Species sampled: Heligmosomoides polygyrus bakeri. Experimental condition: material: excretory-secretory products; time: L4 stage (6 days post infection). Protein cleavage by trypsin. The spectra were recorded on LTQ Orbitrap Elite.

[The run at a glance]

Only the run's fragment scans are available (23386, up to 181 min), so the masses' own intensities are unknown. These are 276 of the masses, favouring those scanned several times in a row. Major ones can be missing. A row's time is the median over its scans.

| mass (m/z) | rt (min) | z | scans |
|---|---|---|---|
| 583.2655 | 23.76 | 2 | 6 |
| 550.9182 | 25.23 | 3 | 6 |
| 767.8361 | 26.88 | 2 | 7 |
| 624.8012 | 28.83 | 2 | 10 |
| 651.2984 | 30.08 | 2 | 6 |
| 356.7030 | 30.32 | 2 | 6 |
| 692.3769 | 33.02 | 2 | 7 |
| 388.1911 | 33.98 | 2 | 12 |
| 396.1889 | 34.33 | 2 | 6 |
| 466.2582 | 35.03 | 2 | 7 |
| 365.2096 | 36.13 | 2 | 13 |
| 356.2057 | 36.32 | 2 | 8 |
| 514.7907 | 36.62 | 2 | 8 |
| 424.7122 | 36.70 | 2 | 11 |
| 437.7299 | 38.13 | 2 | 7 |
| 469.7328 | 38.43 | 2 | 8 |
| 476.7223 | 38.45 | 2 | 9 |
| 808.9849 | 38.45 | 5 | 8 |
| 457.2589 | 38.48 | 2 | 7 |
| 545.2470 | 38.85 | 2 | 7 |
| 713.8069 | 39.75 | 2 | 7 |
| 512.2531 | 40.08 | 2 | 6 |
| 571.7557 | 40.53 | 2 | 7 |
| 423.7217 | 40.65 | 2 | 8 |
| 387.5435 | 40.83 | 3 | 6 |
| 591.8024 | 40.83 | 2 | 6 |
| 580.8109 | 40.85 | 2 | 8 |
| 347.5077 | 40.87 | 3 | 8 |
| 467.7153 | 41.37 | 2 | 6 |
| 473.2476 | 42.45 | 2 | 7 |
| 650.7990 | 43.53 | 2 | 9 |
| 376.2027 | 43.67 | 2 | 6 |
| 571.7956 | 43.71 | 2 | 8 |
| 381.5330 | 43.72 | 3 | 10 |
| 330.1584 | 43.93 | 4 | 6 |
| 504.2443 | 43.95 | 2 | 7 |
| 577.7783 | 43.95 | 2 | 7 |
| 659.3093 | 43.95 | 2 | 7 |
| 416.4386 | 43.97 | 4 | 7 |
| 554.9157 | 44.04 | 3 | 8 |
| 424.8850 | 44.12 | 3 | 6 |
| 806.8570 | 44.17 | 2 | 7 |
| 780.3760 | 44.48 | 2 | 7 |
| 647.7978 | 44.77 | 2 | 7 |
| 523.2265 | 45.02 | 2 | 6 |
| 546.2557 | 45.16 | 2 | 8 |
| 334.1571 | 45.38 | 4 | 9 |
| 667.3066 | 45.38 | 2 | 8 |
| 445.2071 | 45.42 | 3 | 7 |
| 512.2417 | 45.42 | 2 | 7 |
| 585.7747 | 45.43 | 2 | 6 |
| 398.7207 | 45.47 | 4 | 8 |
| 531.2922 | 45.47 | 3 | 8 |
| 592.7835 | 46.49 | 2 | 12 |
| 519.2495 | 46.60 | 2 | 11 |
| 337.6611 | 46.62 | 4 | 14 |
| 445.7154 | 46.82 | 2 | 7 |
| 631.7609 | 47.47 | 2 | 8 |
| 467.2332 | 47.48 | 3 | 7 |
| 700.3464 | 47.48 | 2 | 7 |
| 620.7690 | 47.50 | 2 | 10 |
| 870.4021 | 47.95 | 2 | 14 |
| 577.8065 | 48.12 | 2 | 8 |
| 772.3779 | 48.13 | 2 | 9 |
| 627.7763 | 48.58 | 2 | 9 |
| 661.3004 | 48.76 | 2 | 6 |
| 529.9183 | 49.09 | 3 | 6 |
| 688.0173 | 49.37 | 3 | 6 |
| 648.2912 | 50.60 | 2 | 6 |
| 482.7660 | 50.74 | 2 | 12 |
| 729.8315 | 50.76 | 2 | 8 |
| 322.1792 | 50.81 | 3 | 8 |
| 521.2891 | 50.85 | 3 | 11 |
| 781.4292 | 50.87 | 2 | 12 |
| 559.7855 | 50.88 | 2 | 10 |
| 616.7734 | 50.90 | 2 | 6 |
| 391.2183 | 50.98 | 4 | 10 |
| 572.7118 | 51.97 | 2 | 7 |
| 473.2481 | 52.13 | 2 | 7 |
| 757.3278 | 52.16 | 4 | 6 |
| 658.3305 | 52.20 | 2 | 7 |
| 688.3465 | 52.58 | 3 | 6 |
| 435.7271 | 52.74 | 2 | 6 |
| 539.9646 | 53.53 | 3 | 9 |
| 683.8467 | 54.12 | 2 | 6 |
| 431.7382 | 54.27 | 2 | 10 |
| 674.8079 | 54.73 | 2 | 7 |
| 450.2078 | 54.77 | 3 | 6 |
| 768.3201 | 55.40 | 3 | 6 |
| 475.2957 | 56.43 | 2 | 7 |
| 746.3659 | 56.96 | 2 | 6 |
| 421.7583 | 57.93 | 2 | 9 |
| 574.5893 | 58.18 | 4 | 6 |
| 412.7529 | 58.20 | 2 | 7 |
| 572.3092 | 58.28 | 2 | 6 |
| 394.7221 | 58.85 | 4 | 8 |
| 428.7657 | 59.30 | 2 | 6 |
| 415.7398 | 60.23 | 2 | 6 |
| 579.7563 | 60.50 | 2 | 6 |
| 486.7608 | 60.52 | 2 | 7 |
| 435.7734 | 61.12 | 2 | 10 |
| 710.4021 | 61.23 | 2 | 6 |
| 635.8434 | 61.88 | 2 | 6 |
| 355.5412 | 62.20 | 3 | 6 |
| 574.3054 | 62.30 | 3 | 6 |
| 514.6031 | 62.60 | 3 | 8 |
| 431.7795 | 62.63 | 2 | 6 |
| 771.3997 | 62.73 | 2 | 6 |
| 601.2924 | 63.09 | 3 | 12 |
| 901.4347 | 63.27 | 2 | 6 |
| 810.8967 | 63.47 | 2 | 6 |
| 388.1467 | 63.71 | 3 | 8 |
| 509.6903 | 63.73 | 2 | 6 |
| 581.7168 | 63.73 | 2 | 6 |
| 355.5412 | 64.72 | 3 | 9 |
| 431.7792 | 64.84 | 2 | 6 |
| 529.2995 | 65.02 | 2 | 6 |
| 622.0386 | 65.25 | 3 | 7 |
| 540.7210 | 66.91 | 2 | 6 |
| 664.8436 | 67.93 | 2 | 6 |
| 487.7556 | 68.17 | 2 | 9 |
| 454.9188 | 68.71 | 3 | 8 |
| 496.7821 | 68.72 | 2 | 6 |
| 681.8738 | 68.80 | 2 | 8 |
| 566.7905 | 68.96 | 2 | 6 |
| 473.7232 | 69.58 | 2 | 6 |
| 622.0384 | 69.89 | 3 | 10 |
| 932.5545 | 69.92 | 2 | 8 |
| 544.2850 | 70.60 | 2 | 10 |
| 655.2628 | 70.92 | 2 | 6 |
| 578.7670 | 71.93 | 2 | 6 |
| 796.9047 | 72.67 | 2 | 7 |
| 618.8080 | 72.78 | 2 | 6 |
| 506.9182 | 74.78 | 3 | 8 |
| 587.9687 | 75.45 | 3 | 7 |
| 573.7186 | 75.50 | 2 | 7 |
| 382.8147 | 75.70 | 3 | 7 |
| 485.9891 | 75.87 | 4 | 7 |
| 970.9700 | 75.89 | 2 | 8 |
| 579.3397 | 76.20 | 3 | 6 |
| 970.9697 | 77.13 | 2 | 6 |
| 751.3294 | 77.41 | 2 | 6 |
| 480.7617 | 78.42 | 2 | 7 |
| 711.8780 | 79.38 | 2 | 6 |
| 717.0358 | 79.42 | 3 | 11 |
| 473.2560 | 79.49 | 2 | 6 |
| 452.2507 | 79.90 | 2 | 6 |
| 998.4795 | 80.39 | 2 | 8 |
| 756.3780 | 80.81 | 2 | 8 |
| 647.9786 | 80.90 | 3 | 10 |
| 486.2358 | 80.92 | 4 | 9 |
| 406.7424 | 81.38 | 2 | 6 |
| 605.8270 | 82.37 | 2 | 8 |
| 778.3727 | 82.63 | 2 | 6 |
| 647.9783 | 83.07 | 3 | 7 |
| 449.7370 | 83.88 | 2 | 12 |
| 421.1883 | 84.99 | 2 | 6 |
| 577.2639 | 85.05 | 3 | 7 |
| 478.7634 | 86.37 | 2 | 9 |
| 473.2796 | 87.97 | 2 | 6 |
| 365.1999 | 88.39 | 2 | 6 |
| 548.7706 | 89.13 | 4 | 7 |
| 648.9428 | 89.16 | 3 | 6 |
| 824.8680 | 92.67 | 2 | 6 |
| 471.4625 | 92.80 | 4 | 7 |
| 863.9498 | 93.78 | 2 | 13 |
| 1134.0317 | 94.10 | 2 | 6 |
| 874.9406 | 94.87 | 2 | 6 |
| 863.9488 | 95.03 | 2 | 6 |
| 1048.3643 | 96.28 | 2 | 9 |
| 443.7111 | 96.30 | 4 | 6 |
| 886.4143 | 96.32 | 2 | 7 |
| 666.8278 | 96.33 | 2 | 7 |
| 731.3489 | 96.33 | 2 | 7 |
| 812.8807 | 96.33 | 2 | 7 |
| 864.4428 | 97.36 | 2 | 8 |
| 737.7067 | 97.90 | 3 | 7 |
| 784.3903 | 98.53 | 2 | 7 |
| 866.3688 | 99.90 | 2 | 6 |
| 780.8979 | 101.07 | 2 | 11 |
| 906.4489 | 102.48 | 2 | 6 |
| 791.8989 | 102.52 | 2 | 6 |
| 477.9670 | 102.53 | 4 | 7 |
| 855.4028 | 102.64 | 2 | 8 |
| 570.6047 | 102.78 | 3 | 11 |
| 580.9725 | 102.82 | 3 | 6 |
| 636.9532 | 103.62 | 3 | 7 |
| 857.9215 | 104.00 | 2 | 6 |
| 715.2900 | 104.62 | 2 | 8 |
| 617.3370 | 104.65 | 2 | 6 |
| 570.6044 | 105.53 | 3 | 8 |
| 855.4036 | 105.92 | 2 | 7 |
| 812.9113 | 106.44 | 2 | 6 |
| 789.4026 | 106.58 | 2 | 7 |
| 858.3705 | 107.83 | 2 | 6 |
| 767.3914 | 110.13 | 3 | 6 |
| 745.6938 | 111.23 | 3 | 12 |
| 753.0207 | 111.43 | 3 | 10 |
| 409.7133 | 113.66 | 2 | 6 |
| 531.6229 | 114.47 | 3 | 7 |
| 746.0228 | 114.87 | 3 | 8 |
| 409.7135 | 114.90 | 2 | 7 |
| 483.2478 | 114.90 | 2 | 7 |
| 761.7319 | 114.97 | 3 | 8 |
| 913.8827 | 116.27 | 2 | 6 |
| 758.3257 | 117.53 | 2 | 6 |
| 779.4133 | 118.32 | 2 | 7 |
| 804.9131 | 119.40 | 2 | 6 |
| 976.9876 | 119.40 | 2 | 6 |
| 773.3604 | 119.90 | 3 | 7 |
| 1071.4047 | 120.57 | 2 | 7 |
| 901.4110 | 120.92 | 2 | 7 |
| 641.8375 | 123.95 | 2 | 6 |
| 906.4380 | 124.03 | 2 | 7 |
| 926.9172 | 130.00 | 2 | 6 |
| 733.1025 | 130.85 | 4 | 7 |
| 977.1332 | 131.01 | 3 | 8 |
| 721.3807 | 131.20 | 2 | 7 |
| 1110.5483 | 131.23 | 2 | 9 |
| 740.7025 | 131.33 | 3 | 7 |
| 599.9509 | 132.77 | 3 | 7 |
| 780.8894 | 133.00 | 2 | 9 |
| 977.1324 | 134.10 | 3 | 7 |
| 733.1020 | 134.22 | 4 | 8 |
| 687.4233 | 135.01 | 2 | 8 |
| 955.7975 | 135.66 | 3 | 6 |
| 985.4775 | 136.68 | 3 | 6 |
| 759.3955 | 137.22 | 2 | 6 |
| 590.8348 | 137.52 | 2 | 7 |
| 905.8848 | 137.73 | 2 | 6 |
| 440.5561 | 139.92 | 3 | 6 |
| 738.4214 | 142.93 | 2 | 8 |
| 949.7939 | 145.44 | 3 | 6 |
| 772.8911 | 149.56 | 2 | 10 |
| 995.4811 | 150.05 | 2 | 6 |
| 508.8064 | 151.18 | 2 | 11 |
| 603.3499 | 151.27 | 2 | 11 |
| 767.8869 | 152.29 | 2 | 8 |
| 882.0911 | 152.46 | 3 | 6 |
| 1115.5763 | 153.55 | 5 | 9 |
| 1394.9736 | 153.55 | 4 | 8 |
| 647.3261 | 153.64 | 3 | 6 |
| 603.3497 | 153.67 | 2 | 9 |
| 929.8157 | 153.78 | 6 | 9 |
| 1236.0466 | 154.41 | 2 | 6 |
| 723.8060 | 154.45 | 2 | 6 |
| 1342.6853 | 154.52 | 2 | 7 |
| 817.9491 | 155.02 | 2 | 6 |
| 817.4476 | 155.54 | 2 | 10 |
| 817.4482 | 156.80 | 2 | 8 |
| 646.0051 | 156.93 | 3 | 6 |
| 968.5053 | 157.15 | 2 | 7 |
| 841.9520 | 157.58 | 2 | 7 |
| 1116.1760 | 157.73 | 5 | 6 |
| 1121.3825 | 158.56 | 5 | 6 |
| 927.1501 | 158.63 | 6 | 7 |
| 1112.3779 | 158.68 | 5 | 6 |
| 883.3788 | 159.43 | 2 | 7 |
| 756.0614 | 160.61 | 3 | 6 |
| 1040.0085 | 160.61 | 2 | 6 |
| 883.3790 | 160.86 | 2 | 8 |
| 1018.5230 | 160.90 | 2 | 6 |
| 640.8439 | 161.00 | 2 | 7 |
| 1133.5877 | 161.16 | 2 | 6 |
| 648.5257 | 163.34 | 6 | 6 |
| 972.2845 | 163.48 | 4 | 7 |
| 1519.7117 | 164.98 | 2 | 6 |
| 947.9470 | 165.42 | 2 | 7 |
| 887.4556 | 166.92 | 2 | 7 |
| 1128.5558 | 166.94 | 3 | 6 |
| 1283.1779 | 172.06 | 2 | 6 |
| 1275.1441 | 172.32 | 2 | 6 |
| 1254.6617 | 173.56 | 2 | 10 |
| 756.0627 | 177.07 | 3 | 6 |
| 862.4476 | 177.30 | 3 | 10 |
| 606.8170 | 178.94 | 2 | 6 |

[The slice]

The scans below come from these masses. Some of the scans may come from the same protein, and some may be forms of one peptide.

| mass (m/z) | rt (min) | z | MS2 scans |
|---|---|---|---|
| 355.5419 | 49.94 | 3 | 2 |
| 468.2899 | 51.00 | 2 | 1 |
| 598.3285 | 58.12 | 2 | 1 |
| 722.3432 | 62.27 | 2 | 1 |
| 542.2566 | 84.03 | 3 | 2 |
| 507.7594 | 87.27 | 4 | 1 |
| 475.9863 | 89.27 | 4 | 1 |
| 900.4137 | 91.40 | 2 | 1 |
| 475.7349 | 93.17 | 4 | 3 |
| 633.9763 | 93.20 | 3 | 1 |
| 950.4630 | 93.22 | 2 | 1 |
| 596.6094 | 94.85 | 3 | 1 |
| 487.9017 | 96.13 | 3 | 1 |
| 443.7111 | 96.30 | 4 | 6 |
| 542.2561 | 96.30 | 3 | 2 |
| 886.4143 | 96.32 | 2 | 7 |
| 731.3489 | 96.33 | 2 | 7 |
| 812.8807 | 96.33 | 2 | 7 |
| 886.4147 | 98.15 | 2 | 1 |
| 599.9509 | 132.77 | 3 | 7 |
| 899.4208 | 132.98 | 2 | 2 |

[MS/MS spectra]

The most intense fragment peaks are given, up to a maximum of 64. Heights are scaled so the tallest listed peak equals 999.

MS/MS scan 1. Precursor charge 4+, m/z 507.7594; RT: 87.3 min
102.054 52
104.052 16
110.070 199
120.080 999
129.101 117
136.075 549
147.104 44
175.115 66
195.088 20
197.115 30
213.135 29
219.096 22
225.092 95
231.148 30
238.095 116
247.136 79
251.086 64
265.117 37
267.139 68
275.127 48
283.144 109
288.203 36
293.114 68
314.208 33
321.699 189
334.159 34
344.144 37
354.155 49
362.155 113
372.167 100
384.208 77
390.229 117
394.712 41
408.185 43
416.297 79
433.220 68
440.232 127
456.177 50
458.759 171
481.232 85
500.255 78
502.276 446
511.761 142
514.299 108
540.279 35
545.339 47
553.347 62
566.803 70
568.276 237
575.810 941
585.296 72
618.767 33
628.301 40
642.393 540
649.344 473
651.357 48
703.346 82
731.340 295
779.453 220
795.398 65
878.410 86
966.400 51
Peak assignments: imm(E) = 102.054; imm(H) = 110.070; imm(F) = 120.080; y1-H2O = 129.101; imm(Y) = 136.075; internal YE-CO = 265.117; internal HH = 275.127; internal YE = 293.114; y5 2+ = 321.699; internal SHH-H2O = 344.144; internal FSH-H2O = 354.155; internal SHH = 362.155; internal FSH = 372.167; y9 3+ = 384.208; y6 2+ = 390.229; y3 = 416.297; internal YEY = 456.177; y7 2+ = 458.759; y8 2+ = 502.276; a4 = 540.279; y4 = 545.339; y9-H2O 2+ = 566.803; b4 = 568.276; y9 2+ = 575.810; y5 = 642.393; y10 2+ = 649.344; a5 = 703.346; b5 = 731.340; y6 = 779.453; y12 2+ = 795.398; b6 = 878.410
Best candidate: KFYEYFFSHHPELRK
Match confidence: near certain
Could also be: none found
Protein: GLOBIN domain-containing protein (HPBE_LOCUS7986, A0A183FL83)

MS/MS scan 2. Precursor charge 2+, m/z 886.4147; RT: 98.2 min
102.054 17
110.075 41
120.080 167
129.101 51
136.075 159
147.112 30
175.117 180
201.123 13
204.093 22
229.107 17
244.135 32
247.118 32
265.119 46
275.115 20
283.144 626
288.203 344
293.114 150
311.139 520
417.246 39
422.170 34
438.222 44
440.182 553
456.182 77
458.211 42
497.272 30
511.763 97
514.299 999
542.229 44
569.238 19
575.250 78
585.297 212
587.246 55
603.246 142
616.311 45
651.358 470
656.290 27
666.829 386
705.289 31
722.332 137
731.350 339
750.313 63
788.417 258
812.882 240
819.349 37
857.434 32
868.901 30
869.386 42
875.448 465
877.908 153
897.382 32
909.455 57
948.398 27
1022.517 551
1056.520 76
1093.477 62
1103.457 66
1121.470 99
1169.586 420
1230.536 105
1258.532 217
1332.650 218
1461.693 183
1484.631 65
Peak assignments: imm(E) = 102.054; imm(F) = 120.080; imm(Y) = 136.075; y1 = 175.117; internal YE-CO = 265.119; a2 = 283.144; y2 = 288.203; internal YE = 293.114; b2 = 311.139; y3 = 417.246; b3-H2O = 422.170; b3 = 440.182; internal YFF = 458.211; y4-NH3 = 497.272; y8 2+ = 511.763; y4 = 514.299; a4 = 575.250; y9 2+ = 585.297; internal EYFF = 587.246; b4 = 603.246; y5 = 651.358; y10 2+ = 666.829; y11 2+ = 731.350; b5 = 750.313; y6 = 788.417; y12 2+ = 812.882; y7-H2O = 857.434; a6 = 869.386; y7 = 875.448; p-NH3 2+ = 877.908; b6 = 897.382; y8 = 1022.517; a8 = 1093.477; b8-H2O = 1103.457; b8 = 1121.470; y9 = 1169.586; a9 = 1230.536; b9 = 1258.532; y10 = 1332.650; y11 = 1461.693; b11 = 1484.631
Best candidate: FYEYFFSHHPELR
Match confidence: near certain
Could also be: none found
Protein: GLOBIN domain-containing protein (HPBE_LOCUS7986, A0A183FL83)

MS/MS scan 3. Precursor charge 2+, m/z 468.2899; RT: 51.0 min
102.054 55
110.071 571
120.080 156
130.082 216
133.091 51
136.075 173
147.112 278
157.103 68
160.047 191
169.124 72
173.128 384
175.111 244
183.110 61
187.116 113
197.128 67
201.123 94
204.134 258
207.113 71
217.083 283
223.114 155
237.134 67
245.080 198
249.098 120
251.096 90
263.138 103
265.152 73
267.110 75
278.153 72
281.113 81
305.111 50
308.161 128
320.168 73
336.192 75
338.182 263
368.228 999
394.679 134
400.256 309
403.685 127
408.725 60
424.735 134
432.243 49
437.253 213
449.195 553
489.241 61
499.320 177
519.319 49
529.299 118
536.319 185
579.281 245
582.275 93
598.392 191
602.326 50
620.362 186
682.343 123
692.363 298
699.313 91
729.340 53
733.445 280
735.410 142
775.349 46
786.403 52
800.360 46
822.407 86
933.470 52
Peak assignments: imm(H) = 110.071; y1 = 147.112; a2 = 173.128; b2-H2O = 183.110; b2 = 201.123; y2 = 204.134; b3-H2O = 320.168; b3 = 338.182; y7 2+ = 368.228; y4 = 400.256; b4 = 437.253; y5 = 499.320; b5 = 536.319; y6 = 598.392
Best candidate: SLHVVPVGK
Match confidence: very likely
Could also be: none found
Protein: GLOBIN domain-containing protein (HPBE_LOCUS7986, A0A183FL83)

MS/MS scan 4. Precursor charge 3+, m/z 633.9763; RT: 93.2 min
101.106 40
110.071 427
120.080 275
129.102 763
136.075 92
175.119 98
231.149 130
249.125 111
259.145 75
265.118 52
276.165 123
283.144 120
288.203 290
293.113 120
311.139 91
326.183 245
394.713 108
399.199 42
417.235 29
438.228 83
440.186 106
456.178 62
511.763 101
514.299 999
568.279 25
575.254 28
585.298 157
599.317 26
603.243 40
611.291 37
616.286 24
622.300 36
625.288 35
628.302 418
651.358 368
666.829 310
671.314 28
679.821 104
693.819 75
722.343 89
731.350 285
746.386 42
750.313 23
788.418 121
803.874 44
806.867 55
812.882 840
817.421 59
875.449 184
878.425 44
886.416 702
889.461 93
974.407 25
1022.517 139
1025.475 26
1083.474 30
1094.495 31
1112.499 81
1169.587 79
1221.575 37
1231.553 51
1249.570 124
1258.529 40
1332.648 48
Against scan 2, this peptide measures about 128.09 Da heavier. The peaks in common include that scan's y7, y8, y8 2+, y9, y9 2+, y10, y10 2+ and y12 2+. Moved by the same mass: scan 2's b3 to 568.279 (b4 here), b6 to 1025.475 (b7 here), b8 to 1249.570 (b9 here).
Peak assignments: a1 = 101.106; imm(H) = 110.071; imm(F) = 120.080; imm(Y) = 136.075; y1 = 175.119; b2-NH3 = 259.145; internal YE-CO = 265.118; internal FY-CO = 283.144; y2 = 288.203; internal YE = 293.113; internal FY = 311.139; y5 2+ = 326.183; y6 2+ = 394.713; y7 2+ = 438.228; internal YEY = 456.178; y8 2+ = 511.763; y4 = 514.299; b4 = 568.279; y9 2+ = 585.298; internal FYEY = 603.243; b9-H2O 2+ = 616.286; b9 2+ = 625.288; p-NH3 3+ = 628.302; y5 = 651.358; y10 2+ = 666.829; b10 2+ = 693.819; y11-H2O 2+ = 722.343; y6 = 788.418; y12-H2O 2+ = 803.874; b12 2+ = 806.867; y12 2+ = 812.882; y7 = 875.449; y13 2+ = 886.416; y8 = 1022.517; b7 = 1025.475; b8-H2O = 1094.495; y9 = 1169.587; a9 = 1221.575; b9-H2O = 1231.553; b9 = 1249.570; y10 = 1332.648
Best candidate: KFYEYFFSHHPELR
Match confidence: near certain
Could also be: none found
Protein: GLOBIN domain-containing protein (HPBE_LOCUS7986, A0A183FL83)

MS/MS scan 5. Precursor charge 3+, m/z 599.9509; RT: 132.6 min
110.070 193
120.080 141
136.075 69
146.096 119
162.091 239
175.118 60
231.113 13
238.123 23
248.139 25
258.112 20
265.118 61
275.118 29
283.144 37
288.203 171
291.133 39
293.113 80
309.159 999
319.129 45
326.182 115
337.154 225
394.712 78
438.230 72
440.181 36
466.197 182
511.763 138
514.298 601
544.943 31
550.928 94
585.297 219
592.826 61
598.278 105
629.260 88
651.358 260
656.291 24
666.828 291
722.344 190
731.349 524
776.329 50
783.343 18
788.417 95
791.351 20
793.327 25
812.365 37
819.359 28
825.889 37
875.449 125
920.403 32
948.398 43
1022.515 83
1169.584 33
Compared with scan 2, the neutral mass is about 26.02 Da heavier. The peaks in common include that scan's y6, y7, y8, y8 2+, y9, y9 2+, y10 2+ and y11 2+. Moved by the same mass: scan 2's b2 to 337.154, b3 to 466.197, b4 to 629.260, b5 to 776.329.
Peak assignments: imm(H) = 110.070; imm(F) = 120.080; imm(Y) = 136.075; a1 = 146.096; y1 = 175.118; internal YE-CO = 265.118; y2 = 288.203; internal YE = 293.113; a2 = 309.159; y5 2+ = 326.182; b2 = 337.154; y6 2+ = 394.712; y7 2+ = 438.230; internal EYF = 440.181; b3 = 466.197; y8 2+ = 511.763; y4 = 514.298; y9 2+ = 585.297; b4 = 629.260; y5 = 651.358; y10 2+ = 666.828; y11-H2O 2+ = 722.344; y11 2+ = 731.349; b5 = 776.329; y6 = 788.417; b12 2+ = 812.365; y7 = 875.449; y8 = 1022.515; y9 = 1169.584
Best candidate: [+26.0157]-FYEYFFSHHPELR
Match confidence: likely
Could also be: none found
Protein: GLOBIN domain-containing protein (HPBE_LOCUS7986, A0A183FL83), if the peptide is right

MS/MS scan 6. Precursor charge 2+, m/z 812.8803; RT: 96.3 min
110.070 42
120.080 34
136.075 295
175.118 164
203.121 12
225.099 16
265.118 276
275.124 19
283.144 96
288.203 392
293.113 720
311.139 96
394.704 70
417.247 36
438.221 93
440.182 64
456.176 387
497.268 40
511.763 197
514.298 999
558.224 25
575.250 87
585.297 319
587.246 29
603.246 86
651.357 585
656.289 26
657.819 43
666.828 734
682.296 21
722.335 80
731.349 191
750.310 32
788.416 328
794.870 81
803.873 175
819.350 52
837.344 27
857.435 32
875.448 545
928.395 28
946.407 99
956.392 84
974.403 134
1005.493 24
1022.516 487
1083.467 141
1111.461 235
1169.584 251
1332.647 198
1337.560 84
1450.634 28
Relative to scan 2, the neutral mass is about 147.07 Da lighter. Shared peaks include scan 2's y7, y8, y8 2+, y9, y9 2+, y10, y10 2+ and y11 2+. Moved by the same mass: scan 2's b3 to 293.113 (b2 here), b4 to 456.176 (b3 here), b5 to 603.246 (b4 here), b6 to 750.310 (b5 here), b8 to 974.403 (b7 here).
Peak assignments: imm(H) = 110.070; imm(F) = 120.080; imm(Y) = 136.075; y1 = 175.118; internal SH = 225.099; a2 = 265.118; internal HH = 275.124; internal YF-CO = 283.144; y2 = 288.203; b2 = 293.113; internal YF = 311.139; y3 = 417.247; internal EYF = 440.182; b3 = 456.176; y4-NH3 = 497.268; y8 2+ = 511.763; y4 = 514.298; a4 = 575.250; y9 2+ = 585.297; internal EYFF = 587.246; b4 = 603.246; y5 = 651.357; y10-H2O 2+ = 657.819; y10 2+ = 666.828; y11 2+ = 731.349; b5 = 750.310; y6 = 788.416; p-H2O 2+ = 803.873; b6 = 837.344; y7-H2O = 857.435; y7 = 875.448; a7 = 946.407; b7-H2O = 956.392; b7 = 974.403; y8-NH3 = 1005.493; y8 = 1022.516; a8 = 1083.467; b8 = 1111.461; y9 = 1169.584; y10 = 1332.647; b10 = 1337.560; b11 = 1450.634
Best candidate: YEYFFSHHPELR
Match confidence: near certain
Could also be: none found
Protein: GLOBIN domain-containing protein (HPBE_LOCUS7986, A0A183FL83)

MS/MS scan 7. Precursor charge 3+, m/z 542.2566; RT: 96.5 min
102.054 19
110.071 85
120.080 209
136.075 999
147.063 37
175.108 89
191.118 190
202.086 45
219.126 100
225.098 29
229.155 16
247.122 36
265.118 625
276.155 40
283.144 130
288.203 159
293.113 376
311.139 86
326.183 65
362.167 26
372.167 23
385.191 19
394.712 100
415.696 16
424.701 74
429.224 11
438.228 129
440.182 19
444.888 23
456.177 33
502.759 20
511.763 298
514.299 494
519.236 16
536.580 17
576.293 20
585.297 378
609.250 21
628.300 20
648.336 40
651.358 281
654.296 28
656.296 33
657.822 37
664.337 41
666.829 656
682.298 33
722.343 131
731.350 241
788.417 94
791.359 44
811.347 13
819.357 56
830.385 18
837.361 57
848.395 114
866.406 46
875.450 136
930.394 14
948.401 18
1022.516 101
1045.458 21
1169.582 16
The same neutral mass as scan 6, in a different charge state and at about the same time. Shared peaks include scan 6's y6, y7, y8, y8 2+, y9, y9 2+, y10 2+ and y11 2+.
Peak assignments: imm(E) = 102.054; imm(H) = 110.071; imm(F) = 120.080; imm(Y) = 136.075; internal SH = 225.098; a2 = 265.118; internal YF-CO = 283.144; y2 = 288.203; b2 = 293.113; internal YF = 311.139; y5 2+ = 326.183; internal FSH = 372.167; y6 2+ = 394.712; y7-H2O 2+ = 429.224; y7 2+ = 438.228; internal EYF = 440.182; y10 3+ = 444.888; b3 = 456.177; y8-H2O 2+ = 502.759; y8 2+ = 511.763; y4 = 514.299; internal FFSH = 519.236; p-NH3 3+ = 536.580; y9-H2O 2+ = 576.293; y9 2+ = 585.297; y5 = 651.358; y10-H2O 2+ = 657.822; y10 2+ = 666.829; y11-H2O 2+ = 722.343; y11 2+ = 731.350; y6 = 788.417; y7 = 875.450; y8 = 1022.516; y9 = 1169.582
Best candidate: YEYFFSHHPELR
Match confidence: near certain
Could also be: none found
Protein: GLOBIN domain-containing protein (HPBE_LOCUS7986, A0A183FL83)

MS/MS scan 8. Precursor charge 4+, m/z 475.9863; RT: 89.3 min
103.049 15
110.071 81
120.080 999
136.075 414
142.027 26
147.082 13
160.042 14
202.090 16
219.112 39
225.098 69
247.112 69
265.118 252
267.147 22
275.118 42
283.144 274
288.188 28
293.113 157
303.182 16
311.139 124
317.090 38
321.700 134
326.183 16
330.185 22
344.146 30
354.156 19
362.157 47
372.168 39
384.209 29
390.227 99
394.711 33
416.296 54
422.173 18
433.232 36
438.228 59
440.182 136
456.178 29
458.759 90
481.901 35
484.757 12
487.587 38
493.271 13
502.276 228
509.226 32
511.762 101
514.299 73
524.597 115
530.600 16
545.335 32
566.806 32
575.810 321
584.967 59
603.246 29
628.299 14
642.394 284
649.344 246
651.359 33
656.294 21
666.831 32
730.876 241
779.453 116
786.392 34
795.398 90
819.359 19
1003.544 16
Peak assignments: imm(H) = 110.071; imm(F) = 120.080; imm(Y) = 136.075; internal SH = 225.098; internal YE-CO = 265.118; a2 = 283.144; internal YE = 293.113; b2 = 311.139; y5 2+ = 321.700; internal SHH-H2O = 344.146; internal FSH-H2O = 354.156; internal SHH = 362.157; internal FSH = 372.168; y9 3+ = 384.209; y6 2+ = 390.227; y3 = 416.296; b3-H2O = 422.173; y10 3+ = 433.232; b3 = 440.182; internal YEY = 456.178; y7 2+ = 458.759; y11 3+ = 487.587; y8-H2O 2+ = 493.271; y8 2+ = 502.276; internal FSHH = 509.226; y12 3+ = 530.600; y4 = 545.335; y9-H2O 2+ = 566.806; y9 2+ = 575.810; b4 = 603.246; y5 = 642.394; y10 2+ = 649.344; y11 2+ = 730.876; y6 = 779.453; y12-H2O 2+ = 786.392; y12 2+ = 795.398; y8 = 1003.544
Best candidate: FYEYFFSHHPELRK at M+1
Match confidence: near certain
Could also be: none found
Protein: GLOBIN domain-containing protein (HPBE_LOCUS7986, A0A183FL83)

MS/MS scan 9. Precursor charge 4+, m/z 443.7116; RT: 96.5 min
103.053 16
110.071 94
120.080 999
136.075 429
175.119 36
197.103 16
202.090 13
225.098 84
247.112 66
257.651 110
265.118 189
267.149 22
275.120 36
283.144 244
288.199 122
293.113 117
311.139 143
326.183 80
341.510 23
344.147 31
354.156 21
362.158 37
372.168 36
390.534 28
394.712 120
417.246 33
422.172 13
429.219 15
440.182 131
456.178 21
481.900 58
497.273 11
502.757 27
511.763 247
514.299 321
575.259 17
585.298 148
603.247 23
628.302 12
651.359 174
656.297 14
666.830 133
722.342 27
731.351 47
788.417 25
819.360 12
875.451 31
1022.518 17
Same neutral mass as scan 2, in a different charge state, but 2 min earlier. Shared peaks include that scan's y5, y6, y7, y8, y8 2+, y9 2+, y10 2+ and y11 2+.
Peak assignments: imm(H) = 110.071; imm(F) = 120.080; imm(Y) = 136.075; y1 = 175.119; internal SH-CO = 197.103; internal SH = 225.098; y4 2+ = 257.651; internal YE-CO = 265.118; a2 = 283.144; internal YE = 293.113; b2 = 311.139; y5 2+ = 326.183; y8 3+ = 341.510; internal SHH-H2O = 344.147; internal FSH-H2O = 354.156; internal SHH = 362.158; internal FSH = 372.168; y9 3+ = 390.534; y6 2+ = 394.712; y3 = 417.246; b3-H2O = 422.172; y7-H2O 2+ = 429.219; b3 = 440.182; internal YEY = 456.178; y4-NH3 = 497.273; y8-H2O 2+ = 502.757; y8 2+ = 511.763; y4 = 514.299; y9 2+ = 585.298; b4 = 603.247; y5 = 651.359; y10 2+ = 666.830; y11-H2O 2+ = 722.342; y11 2+ = 731.351; y6 = 788.417; y7 = 875.451; y8 = 1022.518
Best candidate: FYEYFFSHHPELR
Match confidence: near certain
Could also be: none found
Protein: GLOBIN domain-containing protein (HPBE_LOCUS7986, A0A183FL83)

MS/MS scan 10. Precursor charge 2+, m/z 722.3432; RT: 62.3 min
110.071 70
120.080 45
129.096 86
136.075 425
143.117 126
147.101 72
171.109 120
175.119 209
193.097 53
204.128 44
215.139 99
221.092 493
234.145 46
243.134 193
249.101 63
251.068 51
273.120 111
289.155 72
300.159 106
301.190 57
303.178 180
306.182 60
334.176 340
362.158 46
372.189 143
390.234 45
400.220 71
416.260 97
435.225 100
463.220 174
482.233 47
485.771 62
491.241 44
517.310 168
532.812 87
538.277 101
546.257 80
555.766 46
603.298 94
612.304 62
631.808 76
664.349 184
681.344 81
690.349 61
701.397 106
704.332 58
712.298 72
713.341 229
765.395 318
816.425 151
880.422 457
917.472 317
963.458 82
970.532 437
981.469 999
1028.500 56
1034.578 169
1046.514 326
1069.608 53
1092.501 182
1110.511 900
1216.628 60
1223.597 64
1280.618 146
Peak assignments: imm(Y) = 136.075; y1 = 175.119; a2 = 193.097; internal TL = 215.139; b2 = 221.092; internal IE = 243.134; y2 = 303.178; a3 = 306.182; b3 = 334.176; y3 = 416.260; a4 = 435.225; b4 = 463.220; y8-H2O 2+ = 482.233; y8 2+ = 491.241; y4 = 517.310; b5-H2O = 546.257; y9 2+ = 555.766; y10-H2O 2+ = 603.298; y10 2+ = 612.304; y11-H2O 2+ = 631.808; y5 = 664.349; p-CH4SO 2+ = 690.349; y6-CH4SO = 701.397; p-H2O 2+ = 713.341; y6 = 765.395; y7-CH4SO = 816.425; y7 = 880.422; y8-CH4SO = 917.472; y8-H2O = 963.458; y8 = 981.469; y9-CH4SO = 1046.514; y9-H2O = 1092.501; y9 = 1110.511; y10 = 1223.597; y11 = 1280.618
Best candidate: YGIETDTM[+15.9949]TLQR
Match confidence: near certain
Could also be: none found
Protein: Neur_chan_memb domain-containing protein (HPBE_LOCUS24667, A0A183GPP8)

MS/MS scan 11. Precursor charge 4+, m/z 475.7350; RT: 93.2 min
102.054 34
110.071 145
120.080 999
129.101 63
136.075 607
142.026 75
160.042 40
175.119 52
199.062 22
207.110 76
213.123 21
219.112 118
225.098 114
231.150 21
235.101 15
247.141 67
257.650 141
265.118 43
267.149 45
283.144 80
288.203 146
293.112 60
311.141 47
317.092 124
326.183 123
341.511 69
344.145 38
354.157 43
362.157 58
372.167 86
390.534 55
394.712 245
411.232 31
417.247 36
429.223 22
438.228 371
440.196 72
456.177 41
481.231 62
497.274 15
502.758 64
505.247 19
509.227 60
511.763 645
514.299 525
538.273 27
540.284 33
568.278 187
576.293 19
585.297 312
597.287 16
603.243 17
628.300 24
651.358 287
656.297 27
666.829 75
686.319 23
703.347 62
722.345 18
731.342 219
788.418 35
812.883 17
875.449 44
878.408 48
The same neutral mass as scan 4, in a different charge state and at about the same time. The peaks in common include scan 4's y6, y6 2+, y7, y7 2+, y8 2+, y9 2+, y10 2+ and y12 2+.
Peak assignments: imm(E) = 102.054; imm(H) = 110.071; imm(F) = 120.080; imm(Y) = 136.075; y1 = 175.119; internal SH = 225.098; y4 2+ = 257.650; internal YE-CO = 265.118; internal FY-CO = 283.144; y2 = 288.203; internal YE = 293.112; internal FY = 311.141; y5 2+ = 326.183; y8 3+ = 341.511; internal SHH-H2O = 344.145; internal FSH-H2O = 354.157; internal SHH = 362.157; internal FSH = 372.167; y9 3+ = 390.534; y6 2+ = 394.712; y3 = 417.247; y7-H2O 2+ = 429.223; y7 2+ = 438.228; internal YEY = 456.177; y4-NH3 = 497.274; y8-H2O 2+ = 502.758; internal FSHH = 509.227; y8 2+ = 511.763; y4 = 514.299; a4 = 540.284; b4 = 568.278; y9-H2O 2+ = 576.293; y9 2+ = 585.297; internal FYEY = 603.243; y5 = 651.358; y10 2+ = 666.829; a5 = 703.347; y11-H2O 2+ = 722.345; b5 = 731.342; y6 = 788.418; y12 2+ = 812.883; y7 = 875.449; b6 = 878.408
Best candidate: KFYEYFFSHHPELR
Match confidence: near certain
Could also be: none found
Protein: GLOBIN domain-containing protein (HPBE_LOCUS7986, A0A183FL83)

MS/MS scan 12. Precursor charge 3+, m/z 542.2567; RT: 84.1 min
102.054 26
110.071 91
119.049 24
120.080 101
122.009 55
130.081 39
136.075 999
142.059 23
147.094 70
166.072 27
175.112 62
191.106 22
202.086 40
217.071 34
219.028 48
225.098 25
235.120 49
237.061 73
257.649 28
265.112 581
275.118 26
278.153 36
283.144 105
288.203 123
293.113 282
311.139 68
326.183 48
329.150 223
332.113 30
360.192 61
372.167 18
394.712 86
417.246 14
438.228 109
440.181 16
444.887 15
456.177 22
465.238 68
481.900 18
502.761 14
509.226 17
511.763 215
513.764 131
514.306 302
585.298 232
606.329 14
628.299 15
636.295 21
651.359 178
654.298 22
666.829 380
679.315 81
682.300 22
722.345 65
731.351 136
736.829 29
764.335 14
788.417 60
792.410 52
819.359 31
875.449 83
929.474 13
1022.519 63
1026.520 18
The same precursor as scan 7, but 12 min earlier. Recurring here: that scan's y7, y7 2+, y8, y8 2+, y9 2+, y10 2+, y10 3+ and y11 2+.
Peak assignments: imm(E) = 102.054; imm(H) = 110.071; imm(F) = 120.080; imm(Y) = 136.075; internal SH = 225.098; internal HP = 235.120; internal YF-CO = 283.144; y2 = 288.203; b2 = 293.113; internal YF = 311.139; y5 2+ = 326.183; internal FSH = 372.167; y6 2+ = 394.712; y3 = 417.246; y7 2+ = 438.228; internal EYF = 440.181; y10 3+ = 444.887; b3 = 456.177; y8-H2O 2+ = 502.761; internal FSHH = 509.226; y8 2+ = 511.763; y9 2+ = 585.298; y5 = 651.359; y10 2+ = 666.829; y11-H2O 2+ = 722.345; y11 2+ = 731.351; y6 = 788.417; y7 = 875.449; y8 = 1022.519
Best candidate: YEYFFSHHPELR
Match confidence: near certain
Could also be: none found
Protein: GLOBIN domain-containing protein (HPBE_LOCUS7986, A0A183FL83)

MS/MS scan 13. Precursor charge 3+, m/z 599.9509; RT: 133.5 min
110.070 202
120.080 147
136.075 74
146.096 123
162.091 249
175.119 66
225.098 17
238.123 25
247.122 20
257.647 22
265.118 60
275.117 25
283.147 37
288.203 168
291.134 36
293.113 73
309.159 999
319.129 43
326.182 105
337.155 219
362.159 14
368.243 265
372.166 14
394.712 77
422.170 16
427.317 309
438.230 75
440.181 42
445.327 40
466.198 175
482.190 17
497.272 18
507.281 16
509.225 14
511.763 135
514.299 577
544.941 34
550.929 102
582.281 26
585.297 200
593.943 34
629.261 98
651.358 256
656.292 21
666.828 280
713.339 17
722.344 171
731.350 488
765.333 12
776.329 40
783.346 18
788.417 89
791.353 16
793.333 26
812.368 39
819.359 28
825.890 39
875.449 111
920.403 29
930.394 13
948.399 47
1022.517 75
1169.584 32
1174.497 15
Against scan 9, the neutral mass is about 26.01 Da heavier. Recurring here: that scan's y6, y6 2+, y7, y8, y8 2+, y9 2+, y10 2+ and y11 2+. Moved by the same mass: that scan's b2 to 337.155, b3 to 466.198, b4 to 629.261.
Peak assignments: imm(H) = 110.070; imm(F) = 120.080; imm(Y) = 136.075; a1 = 146.096; y1 = 175.119; internal SH = 225.098; internal YE-CO = 265.118; y2 = 288.203; internal YE = 293.113; a2 = 309.159; y5 2+ = 326.182; b2 = 337.155; internal SHH = 362.159; internal FSH = 372.166; y6 2+ = 394.712; internal EYF-H2O = 422.170; y7 2+ = 438.230; internal EYF = 440.181; b3 = 466.198; y4-NH3 = 497.272; internal FSHH = 509.225; y8 2+ = 511.763; y4 = 514.299; y9 2+ = 585.297; p-H2O 3+ = 593.943; b4 = 629.261; y5 = 651.358; y10 2+ = 666.828; y11-H2O 2+ = 722.344; y11 2+ = 731.350; b5 = 776.329; y6 = 788.417; b12 2+ = 812.368; y7 = 875.449; y8 = 1022.517; y9 = 1169.584
Best candidate: [+26.0157]-FYEYFFSHHPELR
Match confidence: likely
Could also be: none found
Protein: GLOBIN domain-containing protein (HPBE_LOCUS7986, A0A183FL83), if the peptide is right

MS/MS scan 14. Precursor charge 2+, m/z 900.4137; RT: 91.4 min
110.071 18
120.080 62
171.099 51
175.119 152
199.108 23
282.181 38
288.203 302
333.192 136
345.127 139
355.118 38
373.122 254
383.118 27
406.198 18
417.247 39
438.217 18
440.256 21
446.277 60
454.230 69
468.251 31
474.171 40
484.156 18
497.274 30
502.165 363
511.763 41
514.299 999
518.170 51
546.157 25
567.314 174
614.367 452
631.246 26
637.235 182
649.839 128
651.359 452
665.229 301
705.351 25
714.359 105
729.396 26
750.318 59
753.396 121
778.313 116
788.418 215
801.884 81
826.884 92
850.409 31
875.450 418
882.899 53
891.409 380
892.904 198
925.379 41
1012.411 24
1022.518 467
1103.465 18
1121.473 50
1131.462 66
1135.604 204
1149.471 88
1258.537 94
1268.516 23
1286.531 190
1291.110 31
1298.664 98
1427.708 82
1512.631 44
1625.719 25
Relative to scan 9, this peptide measures about 28.00 Da heavier. The peaks in common include that scan's y1, y3, y4, y5, y6, y7, y8 and y8 2+. Moved by the same mass: that scan's b4 to 631.246.
Peak assignments: imm(H) = 110.071; imm(F) = 120.080; y1 = 175.119; y2 = 288.203; y3 = 417.247; y4-NH3 = 497.274; y8 2+ = 511.763; y4 = 514.299; b4 = 631.246; y5 = 651.359; a5 = 750.318; b5 = 778.313; y6 = 788.418; y7 = 875.450; p-H2O 2+ = 891.409; b6 = 925.379; b7 = 1012.411; y8 = 1022.518; a8 = 1121.473; b8-H2O = 1131.462; b8 = 1149.471; a9 = 1258.537; b9-H2O = 1268.516; b9 = 1286.531; b11 = 1512.631; b12 = 1625.719
Best candidate: [+27.9949]-FYEYFFSHHPELR
Match confidence: likely
Could also be: none found
Protein: GLOBIN domain-containing protein (HPBE_LOCUS7986, A0A183FL83), if the peptide is right

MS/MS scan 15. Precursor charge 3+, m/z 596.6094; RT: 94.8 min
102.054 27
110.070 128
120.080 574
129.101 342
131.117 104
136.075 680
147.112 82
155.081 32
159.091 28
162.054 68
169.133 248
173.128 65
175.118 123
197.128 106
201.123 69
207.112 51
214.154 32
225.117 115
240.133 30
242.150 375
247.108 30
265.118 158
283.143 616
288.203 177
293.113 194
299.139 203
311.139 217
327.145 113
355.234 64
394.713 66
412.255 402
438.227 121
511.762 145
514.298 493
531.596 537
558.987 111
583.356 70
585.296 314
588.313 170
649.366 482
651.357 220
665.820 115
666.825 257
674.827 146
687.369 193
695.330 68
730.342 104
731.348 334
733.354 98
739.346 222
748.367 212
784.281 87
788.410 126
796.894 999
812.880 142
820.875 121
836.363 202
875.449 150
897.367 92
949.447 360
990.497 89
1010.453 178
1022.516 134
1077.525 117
Peak assignments: none made
Best candidate: no reliable match

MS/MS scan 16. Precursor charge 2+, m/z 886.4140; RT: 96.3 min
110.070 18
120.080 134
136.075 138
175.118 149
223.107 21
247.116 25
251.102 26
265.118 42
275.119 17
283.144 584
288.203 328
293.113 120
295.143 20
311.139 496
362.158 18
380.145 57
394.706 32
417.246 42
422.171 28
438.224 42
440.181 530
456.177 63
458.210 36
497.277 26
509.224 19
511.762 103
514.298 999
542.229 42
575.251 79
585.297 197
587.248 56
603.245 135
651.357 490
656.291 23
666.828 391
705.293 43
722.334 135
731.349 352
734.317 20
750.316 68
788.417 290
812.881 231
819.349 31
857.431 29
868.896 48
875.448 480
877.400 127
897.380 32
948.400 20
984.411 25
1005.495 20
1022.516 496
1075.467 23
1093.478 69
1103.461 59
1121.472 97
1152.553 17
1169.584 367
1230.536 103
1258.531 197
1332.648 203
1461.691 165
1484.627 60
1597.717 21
Same precursor as scan 2, but 2 min earlier. Shared peaks include that scan's y8 2+, y9, y9 2+, y10, y10 2+, y11, y11 2+ and y12 2+.
Peak assignments: imm(H) = 110.070; imm(F) = 120.080; imm(Y) = 136.075; y1 = 175.118; internal YE-CO = 265.118; a2 = 283.144; y2 = 288.203; internal YE = 293.113; internal FF = 295.143; b2 = 311.139; internal SHH = 362.158; y3 = 417.246; b3-H2O = 422.171; y7 2+ = 438.224; b3 = 440.181; internal YEY = 456.177; internal YFF = 458.210; y4-NH3 = 497.277; internal FSHH = 509.224; y8 2+ = 511.762; y4 = 514.298; a4 = 575.251; y9 2+ = 585.297; internal EYFF = 587.248; b4 = 603.245; y5 = 651.357; y10 2+ = 666.828; y11 2+ = 731.349; b5 = 750.316; y6 = 788.417; y12 2+ = 812.881; y7-H2O = 857.431; y7 = 875.448; b6 = 897.380; b7 = 984.411; y8-NH3 = 1005.495; y8 = 1022.516; a8 = 1093.478; b8-H2O = 1103.461; b8 = 1121.472; y9-NH3 = 1152.553; y9 = 1169.584; a9 = 1230.536; b9 = 1258.531; y10 = 1332.648; y11 = 1461.691; b11 = 1484.627; b12 = 1597.717
Best candidate: FYEYFFSHHPELR
Match confidence: near certain
Could also be: none found
Protein: GLOBIN domain-containing protein (HPBE_LOCUS7986, A0A183FL83)

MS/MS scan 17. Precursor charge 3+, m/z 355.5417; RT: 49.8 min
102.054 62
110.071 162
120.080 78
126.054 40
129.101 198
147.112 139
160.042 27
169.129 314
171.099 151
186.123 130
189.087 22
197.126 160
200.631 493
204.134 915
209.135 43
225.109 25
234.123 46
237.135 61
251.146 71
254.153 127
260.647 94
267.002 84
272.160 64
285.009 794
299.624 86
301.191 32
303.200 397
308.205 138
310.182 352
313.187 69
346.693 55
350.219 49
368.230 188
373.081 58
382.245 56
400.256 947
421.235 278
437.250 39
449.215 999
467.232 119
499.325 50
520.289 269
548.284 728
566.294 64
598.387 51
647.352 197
Compared with scan 3, the neutral mass is about 129.04 Da heavier. Recurring here: that scan's y1, y2, y4, y5, y6 and y7 2+. Moved by the same mass: that scan's b3 to 467.232 (b4 here), b4 to 566.294 (b5 here).
Peak assignments: a1 = 102.054; imm(H) = 110.071; y1-H2O = 129.101; y1 = 147.112; y2-H2O = 186.123; a2 = 189.087; y4 2+ = 200.631; y2 = 204.134; b4-H2O 2+ = 225.109; internal HV = 237.135; y3 = 303.200; internal LHV = 350.219; y7 2+ = 368.230; y4-H2O = 382.245; y4 = 400.256; internal SLHV = 437.250; b4-H2O = 449.215; b4 = 467.232; y5 = 499.325; b5-H2O = 548.284; b5 = 566.294; y6 = 598.387; b6-H2O = 647.352
Best candidate: ESLHVVPVGK
Match confidence: near certain
Could also be: none found
Protein: GLOBIN domain-containing protein (HPBE_LOCUS7986, A0A183FL83)

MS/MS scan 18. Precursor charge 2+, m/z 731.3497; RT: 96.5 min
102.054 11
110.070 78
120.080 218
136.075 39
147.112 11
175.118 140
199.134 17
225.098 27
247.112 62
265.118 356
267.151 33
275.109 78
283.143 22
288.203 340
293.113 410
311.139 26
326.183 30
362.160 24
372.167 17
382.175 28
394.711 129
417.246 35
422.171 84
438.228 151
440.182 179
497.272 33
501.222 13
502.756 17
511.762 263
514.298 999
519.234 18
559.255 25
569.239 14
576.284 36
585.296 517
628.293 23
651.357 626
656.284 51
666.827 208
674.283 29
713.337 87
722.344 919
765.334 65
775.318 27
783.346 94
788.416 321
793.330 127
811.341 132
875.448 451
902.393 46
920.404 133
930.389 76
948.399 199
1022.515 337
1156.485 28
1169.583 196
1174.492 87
Relative to scan 6, this peptide measures about 163.06 Da lighter. Shared peaks include scan 6's y5, y6, y7, y8, y8 2+, y9, y9 2+ and y10 2+. Moved by the same mass: scan 6's b3 to 293.113 (b2 here), b4 to 440.182 (b3 here), b6 to 674.283 (b5 here), b7 to 811.341 (b6 here), b8 to 948.399 (b7 here).
Peak assignments: a1 = 102.054; imm(H) = 110.070; imm(F) = 120.080; imm(Y) = 136.075; y1 = 175.118; internal SH = 225.098; a2 = 265.118; internal YF-CO = 283.143; y2 = 288.203; b2 = 293.113; internal YF = 311.139; y5 2+ = 326.183; internal SHH = 362.160; internal FSH = 372.167; internal FFS = 382.175; y6 2+ = 394.711; y3 = 417.246; b3-H2O = 422.171; y7 2+ = 438.228; b3 = 440.182; y4-NH3 = 497.272; internal HHPE = 501.222; y8-H2O 2+ = 502.756; y8 2+ = 511.762; y4 = 514.298; internal FFSH = 519.234; b4-H2O = 569.239; y9 2+ = 585.296; y5 = 651.357; y10 2+ = 666.827; b5 = 674.283; p-H2O 2+ = 722.344; a6 = 783.346; y6 = 788.416; b6-H2O = 793.330; b6 = 811.341; y7 = 875.448; a7 = 920.404; b7-H2O = 930.389; b7 = 948.399; y8 = 1022.515; b9-H2O = 1156.485; y9 = 1169.583; b9 = 1174.492
Best candidate: EYFFSHHPELR
Match confidence: near certain
Could also be: none found
Protein: GLOBIN domain-containing protein (HPBE_LOCUS7986, A0A183FL83)

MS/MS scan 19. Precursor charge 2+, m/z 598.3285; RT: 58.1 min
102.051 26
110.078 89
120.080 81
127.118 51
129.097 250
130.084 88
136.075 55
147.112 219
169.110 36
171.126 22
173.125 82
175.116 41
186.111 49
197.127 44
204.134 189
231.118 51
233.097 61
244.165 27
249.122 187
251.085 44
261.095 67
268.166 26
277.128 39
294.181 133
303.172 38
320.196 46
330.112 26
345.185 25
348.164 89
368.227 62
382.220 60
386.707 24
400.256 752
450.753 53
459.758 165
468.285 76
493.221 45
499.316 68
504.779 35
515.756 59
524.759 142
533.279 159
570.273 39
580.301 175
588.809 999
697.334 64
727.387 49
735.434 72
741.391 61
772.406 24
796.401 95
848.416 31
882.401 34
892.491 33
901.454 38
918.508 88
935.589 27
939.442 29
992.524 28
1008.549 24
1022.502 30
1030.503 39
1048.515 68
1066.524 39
Against scan 17, the neutral mass is about 131.04 Da heavier. Shared peaks include that scan's y1, y2, y4, y5 and y7 2+. Moved by the same mass: scan 17's b5 to 697.334 (b6 here).
Peak assignments: y1-NH3 = 130.084; y1 = 147.112; y2 = 204.134; a2 = 233.097; b2 = 261.095; b3-H2O = 330.112; y7 2+ = 368.227; y4 = 400.256; y9 2+ = 468.285; y5 = 499.316; b6 = 697.334; b7 = 796.401; b9 = 992.524
Best candidate: MESLHVVPVGK
Match confidence: likely
Could also be: none found
Protein: GLOBIN domain-containing protein (HPBE_LOCUS7986, A0A183FL83), if the peptide is right

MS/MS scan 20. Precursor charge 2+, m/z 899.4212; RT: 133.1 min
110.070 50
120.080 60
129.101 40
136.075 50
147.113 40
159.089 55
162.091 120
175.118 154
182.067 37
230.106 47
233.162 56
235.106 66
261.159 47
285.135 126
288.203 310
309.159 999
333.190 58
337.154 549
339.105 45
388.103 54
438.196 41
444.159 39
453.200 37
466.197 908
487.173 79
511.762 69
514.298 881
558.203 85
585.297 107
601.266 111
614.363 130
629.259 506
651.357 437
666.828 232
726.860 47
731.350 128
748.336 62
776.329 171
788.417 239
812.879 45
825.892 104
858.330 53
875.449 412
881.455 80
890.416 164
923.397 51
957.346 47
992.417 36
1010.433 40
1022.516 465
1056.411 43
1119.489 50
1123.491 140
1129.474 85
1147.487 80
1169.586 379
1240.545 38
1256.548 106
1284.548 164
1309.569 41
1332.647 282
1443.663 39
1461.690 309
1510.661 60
Relative to scan 9, this peptide measures about 26.01 Da heavier. Shared peaks include that scan's y5, y6, y7, y8, y8 2+, y9 2+, y10 2+ and y11 2+. Moved by the same mass: scan 9's b2 to 337.154, b3 to 466.197, b4 to 629.259.
Peak assignments: imm(H) = 110.070; imm(F) = 120.080; imm(Y) = 136.075; y1 = 175.118; internal FS = 235.106; y2 = 288.203; a2 = 309.159; b2 = 337.154; b3 = 466.197; y8 2+ = 511.762; y4 = 514.298; y9 2+ = 585.297; a4 = 601.266; b4 = 629.259; y5 = 651.357; y10 2+ = 666.828; y11 2+ = 731.350; a5 = 748.336; b5 = 776.329; y6 = 788.417; y12 2+ = 812.879; y7 = 875.449; p-H2O 2+ = 890.416; b6 = 923.397; b7-H2O = 992.417; b7 = 1010.433; y8 = 1022.516; a8 = 1119.489; b8-H2O = 1129.474; b8 = 1147.487; y9 = 1169.586; a9 = 1256.548; b9 = 1284.548; y10 = 1332.647; y11 = 1461.690
Best candidate: [+26.0157]-FYEYFFSHHPELR
Match confidence: very likely
Could also be: none found
Protein: GLOBIN domain-containing protein (HPBE_LOCUS7986, A0A183FL83)

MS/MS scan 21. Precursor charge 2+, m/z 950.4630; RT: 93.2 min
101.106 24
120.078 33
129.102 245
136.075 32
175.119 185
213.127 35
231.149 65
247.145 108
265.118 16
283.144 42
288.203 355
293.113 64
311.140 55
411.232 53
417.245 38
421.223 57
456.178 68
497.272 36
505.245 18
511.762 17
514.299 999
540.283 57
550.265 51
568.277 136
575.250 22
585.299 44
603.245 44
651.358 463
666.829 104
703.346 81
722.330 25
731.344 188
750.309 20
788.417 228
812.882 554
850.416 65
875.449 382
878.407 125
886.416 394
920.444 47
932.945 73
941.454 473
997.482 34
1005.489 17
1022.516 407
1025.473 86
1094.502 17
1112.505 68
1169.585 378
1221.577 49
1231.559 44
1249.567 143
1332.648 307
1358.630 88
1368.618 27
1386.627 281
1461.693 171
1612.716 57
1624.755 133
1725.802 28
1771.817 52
The same neutral mass as scan 11, in a different charge state and at about the same time. Recurring here: that scan's y4, y5, y6, y7, y8 2+, y9 2+, y10 2+ and y12 2+.
Peak assignments: a1 = 101.106; imm(Y) = 136.075; y1 = 175.119; internal YE-CO = 265.118; internal FY-CO = 283.144; y2 = 288.203; internal YE = 293.113; internal FY = 311.140; y3 = 417.245; b3-H2O = 421.223; internal YEY = 456.178; y4-NH3 = 497.272; y8 2+ = 511.762; y4 = 514.299; a4 = 540.283; b4-H2O = 550.265; b4 = 568.277; y9 2+ = 585.299; internal FYEY = 603.245; y5 = 651.358; y10 2+ = 666.829; a5 = 703.346; b5 = 731.344; y6 = 788.417; y12 2+ = 812.882; a6 = 850.416; y7 = 875.449; b6 = 878.407; y13 2+ = 886.416; p-H2O 2+ = 941.454; a7 = 997.482; y8-NH3 = 1005.489; y8 = 1022.516; b7 = 1025.473; b8-H2O = 1094.502; b8 = 1112.505; y9 = 1169.585; a9 = 1221.577; b9-H2O = 1231.559; b9 = 1249.567; y10 = 1332.648; a10 = 1358.630; b10-H2O = 1368.618; b10 = 1386.627; y11 = 1461.693; b12 = 1612.716; y12 = 1624.755; b13 = 1725.802; y13 = 1771.817
Best candidate: KFYEYFFSHHPELR
Match confidence: near certain
Could also be: none found
Protein: GLOBIN domain-containing protein (HPBE_LOCUS7986, A0A183FL83)

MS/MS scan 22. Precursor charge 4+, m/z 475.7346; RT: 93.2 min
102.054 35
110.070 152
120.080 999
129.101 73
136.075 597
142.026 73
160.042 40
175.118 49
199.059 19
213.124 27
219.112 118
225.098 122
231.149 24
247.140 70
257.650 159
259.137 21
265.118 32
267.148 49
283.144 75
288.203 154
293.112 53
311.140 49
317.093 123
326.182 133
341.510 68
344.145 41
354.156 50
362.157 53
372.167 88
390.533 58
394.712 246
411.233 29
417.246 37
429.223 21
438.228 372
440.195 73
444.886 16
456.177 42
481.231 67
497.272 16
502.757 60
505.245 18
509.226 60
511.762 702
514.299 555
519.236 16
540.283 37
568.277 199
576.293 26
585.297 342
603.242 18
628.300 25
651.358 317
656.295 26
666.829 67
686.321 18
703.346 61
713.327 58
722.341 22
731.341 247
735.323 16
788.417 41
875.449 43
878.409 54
Same precursor as scan 11 and at about the same time. The peaks in common include scan 11's y6 2+, y7, y7 2+, y8 2+, y8 3+, y9 2+, y9 3+ and y10 2+.
Peak assignments: imm(E) = 102.054; imm(H) = 110.070; imm(F) = 120.080; imm(Y) = 136.075; y1 = 175.118; internal SH = 225.098; y4 2+ = 257.650; internal YE-CO = 265.118; internal FY-CO = 283.144; y2 = 288.203; internal YE = 293.112; internal FY = 311.140; y5 2+ = 326.182; y8 3+ = 341.510; internal SHH-H2O = 344.145; internal FSH-H2O = 354.156; internal SHH = 362.157; internal FSH = 372.167; y9 3+ = 390.533; y6 2+ = 394.712; y3 = 417.246; y7-H2O 2+ = 429.223; y7 2+ = 438.228; y10 3+ = 444.886; internal YEY = 456.177; y4-NH3 = 497.272; y8-H2O 2+ = 502.757; internal FSHH = 509.226; y8 2+ = 511.762; y4 = 514.299; internal FFSH = 519.236; a4 = 540.283; b4 = 568.277; y9-H2O 2+ = 576.293; y9 2+ = 585.297; internal FYEY = 603.242; y5 = 651.358; y10 2+ = 666.829; a5 = 703.346; b5-H2O = 713.327; y11-H2O 2+ = 722.341; b5 = 731.341; y6 = 788.417; y7 = 875.449; b6 = 878.409
Best candidate: KFYEYFFSHHPELR
Match confidence: near certain
Could also be: none found
Protein: GLOBIN domain-containing protein (HPBE_LOCUS7986, A0A183FL83)

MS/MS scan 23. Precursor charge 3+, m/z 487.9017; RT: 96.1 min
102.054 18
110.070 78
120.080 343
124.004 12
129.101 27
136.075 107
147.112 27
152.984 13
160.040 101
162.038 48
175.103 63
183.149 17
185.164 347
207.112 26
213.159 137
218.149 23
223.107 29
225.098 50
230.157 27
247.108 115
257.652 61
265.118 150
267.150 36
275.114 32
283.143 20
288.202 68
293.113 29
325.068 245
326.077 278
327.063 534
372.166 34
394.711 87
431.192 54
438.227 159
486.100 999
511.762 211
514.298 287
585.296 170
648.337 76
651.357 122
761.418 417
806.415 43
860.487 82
The same neutral mass as scan 18, in a different charge state and at about the same time. The peaks in common include scan 18's b2, y2, y4, y5, y6 2+, y7 2+, y8 2+ and y9 2+.
Peak assignments: a1 = 102.054; imm(H) = 110.070; imm(F) = 120.080; imm(Y) = 136.075; y4 2+ = 257.652; a2 = 265.118; y2 = 288.202; b2 = 293.113; internal FSH = 372.166; y6 2+ = 394.711; y7 2+ = 438.227; y8 2+ = 511.762; y4 = 514.298; y9 2+ = 585.296; y5 = 651.357
Best candidate: EYFFSHHPELR
Match confidence: near certain
Could also be: none found
Protein: GLOBIN domain-containing protein (HPBE_LOCUS7986, A0A183FL83)

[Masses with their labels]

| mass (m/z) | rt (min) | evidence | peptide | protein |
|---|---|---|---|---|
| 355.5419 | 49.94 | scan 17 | ESLHVVPVGK | GLOBIN domain-containing protein (A0A183FL83) |
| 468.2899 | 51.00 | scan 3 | SLHVVPVGK | GLOBIN domain-containing protein (A0A183FL83) |
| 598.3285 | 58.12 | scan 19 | MESLHVVPVGK (uncertain) | GLOBIN domain-containing protein (A0A183FL83), if the peptide is right |
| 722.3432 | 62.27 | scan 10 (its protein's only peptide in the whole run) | YGIETDTM[+15.9949]TLQR | Neur_chan_memb domain-containing protein (A0A183GPP8) (rests on one peptide) |
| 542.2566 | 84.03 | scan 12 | YEYFFSHHPELR | GLOBIN domain-containing protein (A0A183FL83) |
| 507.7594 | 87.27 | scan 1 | KFYEYFFSHHPELRK | GLOBIN domain-containing protein (A0A183FL83) |
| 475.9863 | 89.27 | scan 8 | FYEYFFSHHPELRK at M+1 | GLOBIN domain-containing protein (A0A183FL83) |
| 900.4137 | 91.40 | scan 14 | [+27.9949]-FYEYFFSHHPELR (uncertain) | GLOBIN domain-containing protein (A0A183FL83), if the peptide is right |
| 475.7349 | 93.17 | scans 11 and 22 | KFYEYFFSHHPELR | GLOBIN domain-containing protein (A0A183FL83) |
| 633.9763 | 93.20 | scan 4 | KFYEYFFSHHPELR | GLOBIN domain-containing protein (A0A183FL83) |
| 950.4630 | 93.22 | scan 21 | KFYEYFFSHHPELR | GLOBIN domain-containing protein (A0A183FL83) |
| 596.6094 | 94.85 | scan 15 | unknown | - |
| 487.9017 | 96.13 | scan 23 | EYFFSHHPELR | GLOBIN domain-containing protein (A0A183FL83) |
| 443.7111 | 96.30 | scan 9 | FYEYFFSHHPELR | GLOBIN domain-containing protein (A0A183FL83) |
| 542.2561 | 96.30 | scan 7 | YEYFFSHHPELR | GLOBIN domain-containing protein (A0A183FL83) |
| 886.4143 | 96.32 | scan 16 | FYEYFFSHHPELR | GLOBIN domain-containing protein (A0A183FL83) |
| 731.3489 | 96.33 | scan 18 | EYFFSHHPELR | GLOBIN domain-containing protein (A0A183FL83) |
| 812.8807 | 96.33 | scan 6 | YEYFFSHHPELR | GLOBIN domain-containing protein (A0A183FL83) |
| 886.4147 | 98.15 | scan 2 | FYEYFFSHHPELR | GLOBIN domain-containing protein (A0A183FL83) |
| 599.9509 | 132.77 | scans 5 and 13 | [+26.0157]-FYEYFFSHHPELR (uncertain) | GLOBIN domain-containing protein (A0A183FL83), if the peptide is right |
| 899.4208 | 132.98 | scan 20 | [+26.0157]-FYEYFFSHHPELR | GLOBIN domain-containing protein (A0A183FL83) |

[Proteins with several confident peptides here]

- Scans 1, 2, 3, 4, 6, 7, 8, 9, 11, 12, 16, 17, 18, 20, 21, 22 and 23: 8 peptides of GLOBIN domain-containing protein (HPBE_LOCUS7986, A0A183FL83). These scans cover residues 2-11 and 21-35 of its 148 residues. Scans 5, 13, 14 and 19 may belong here too.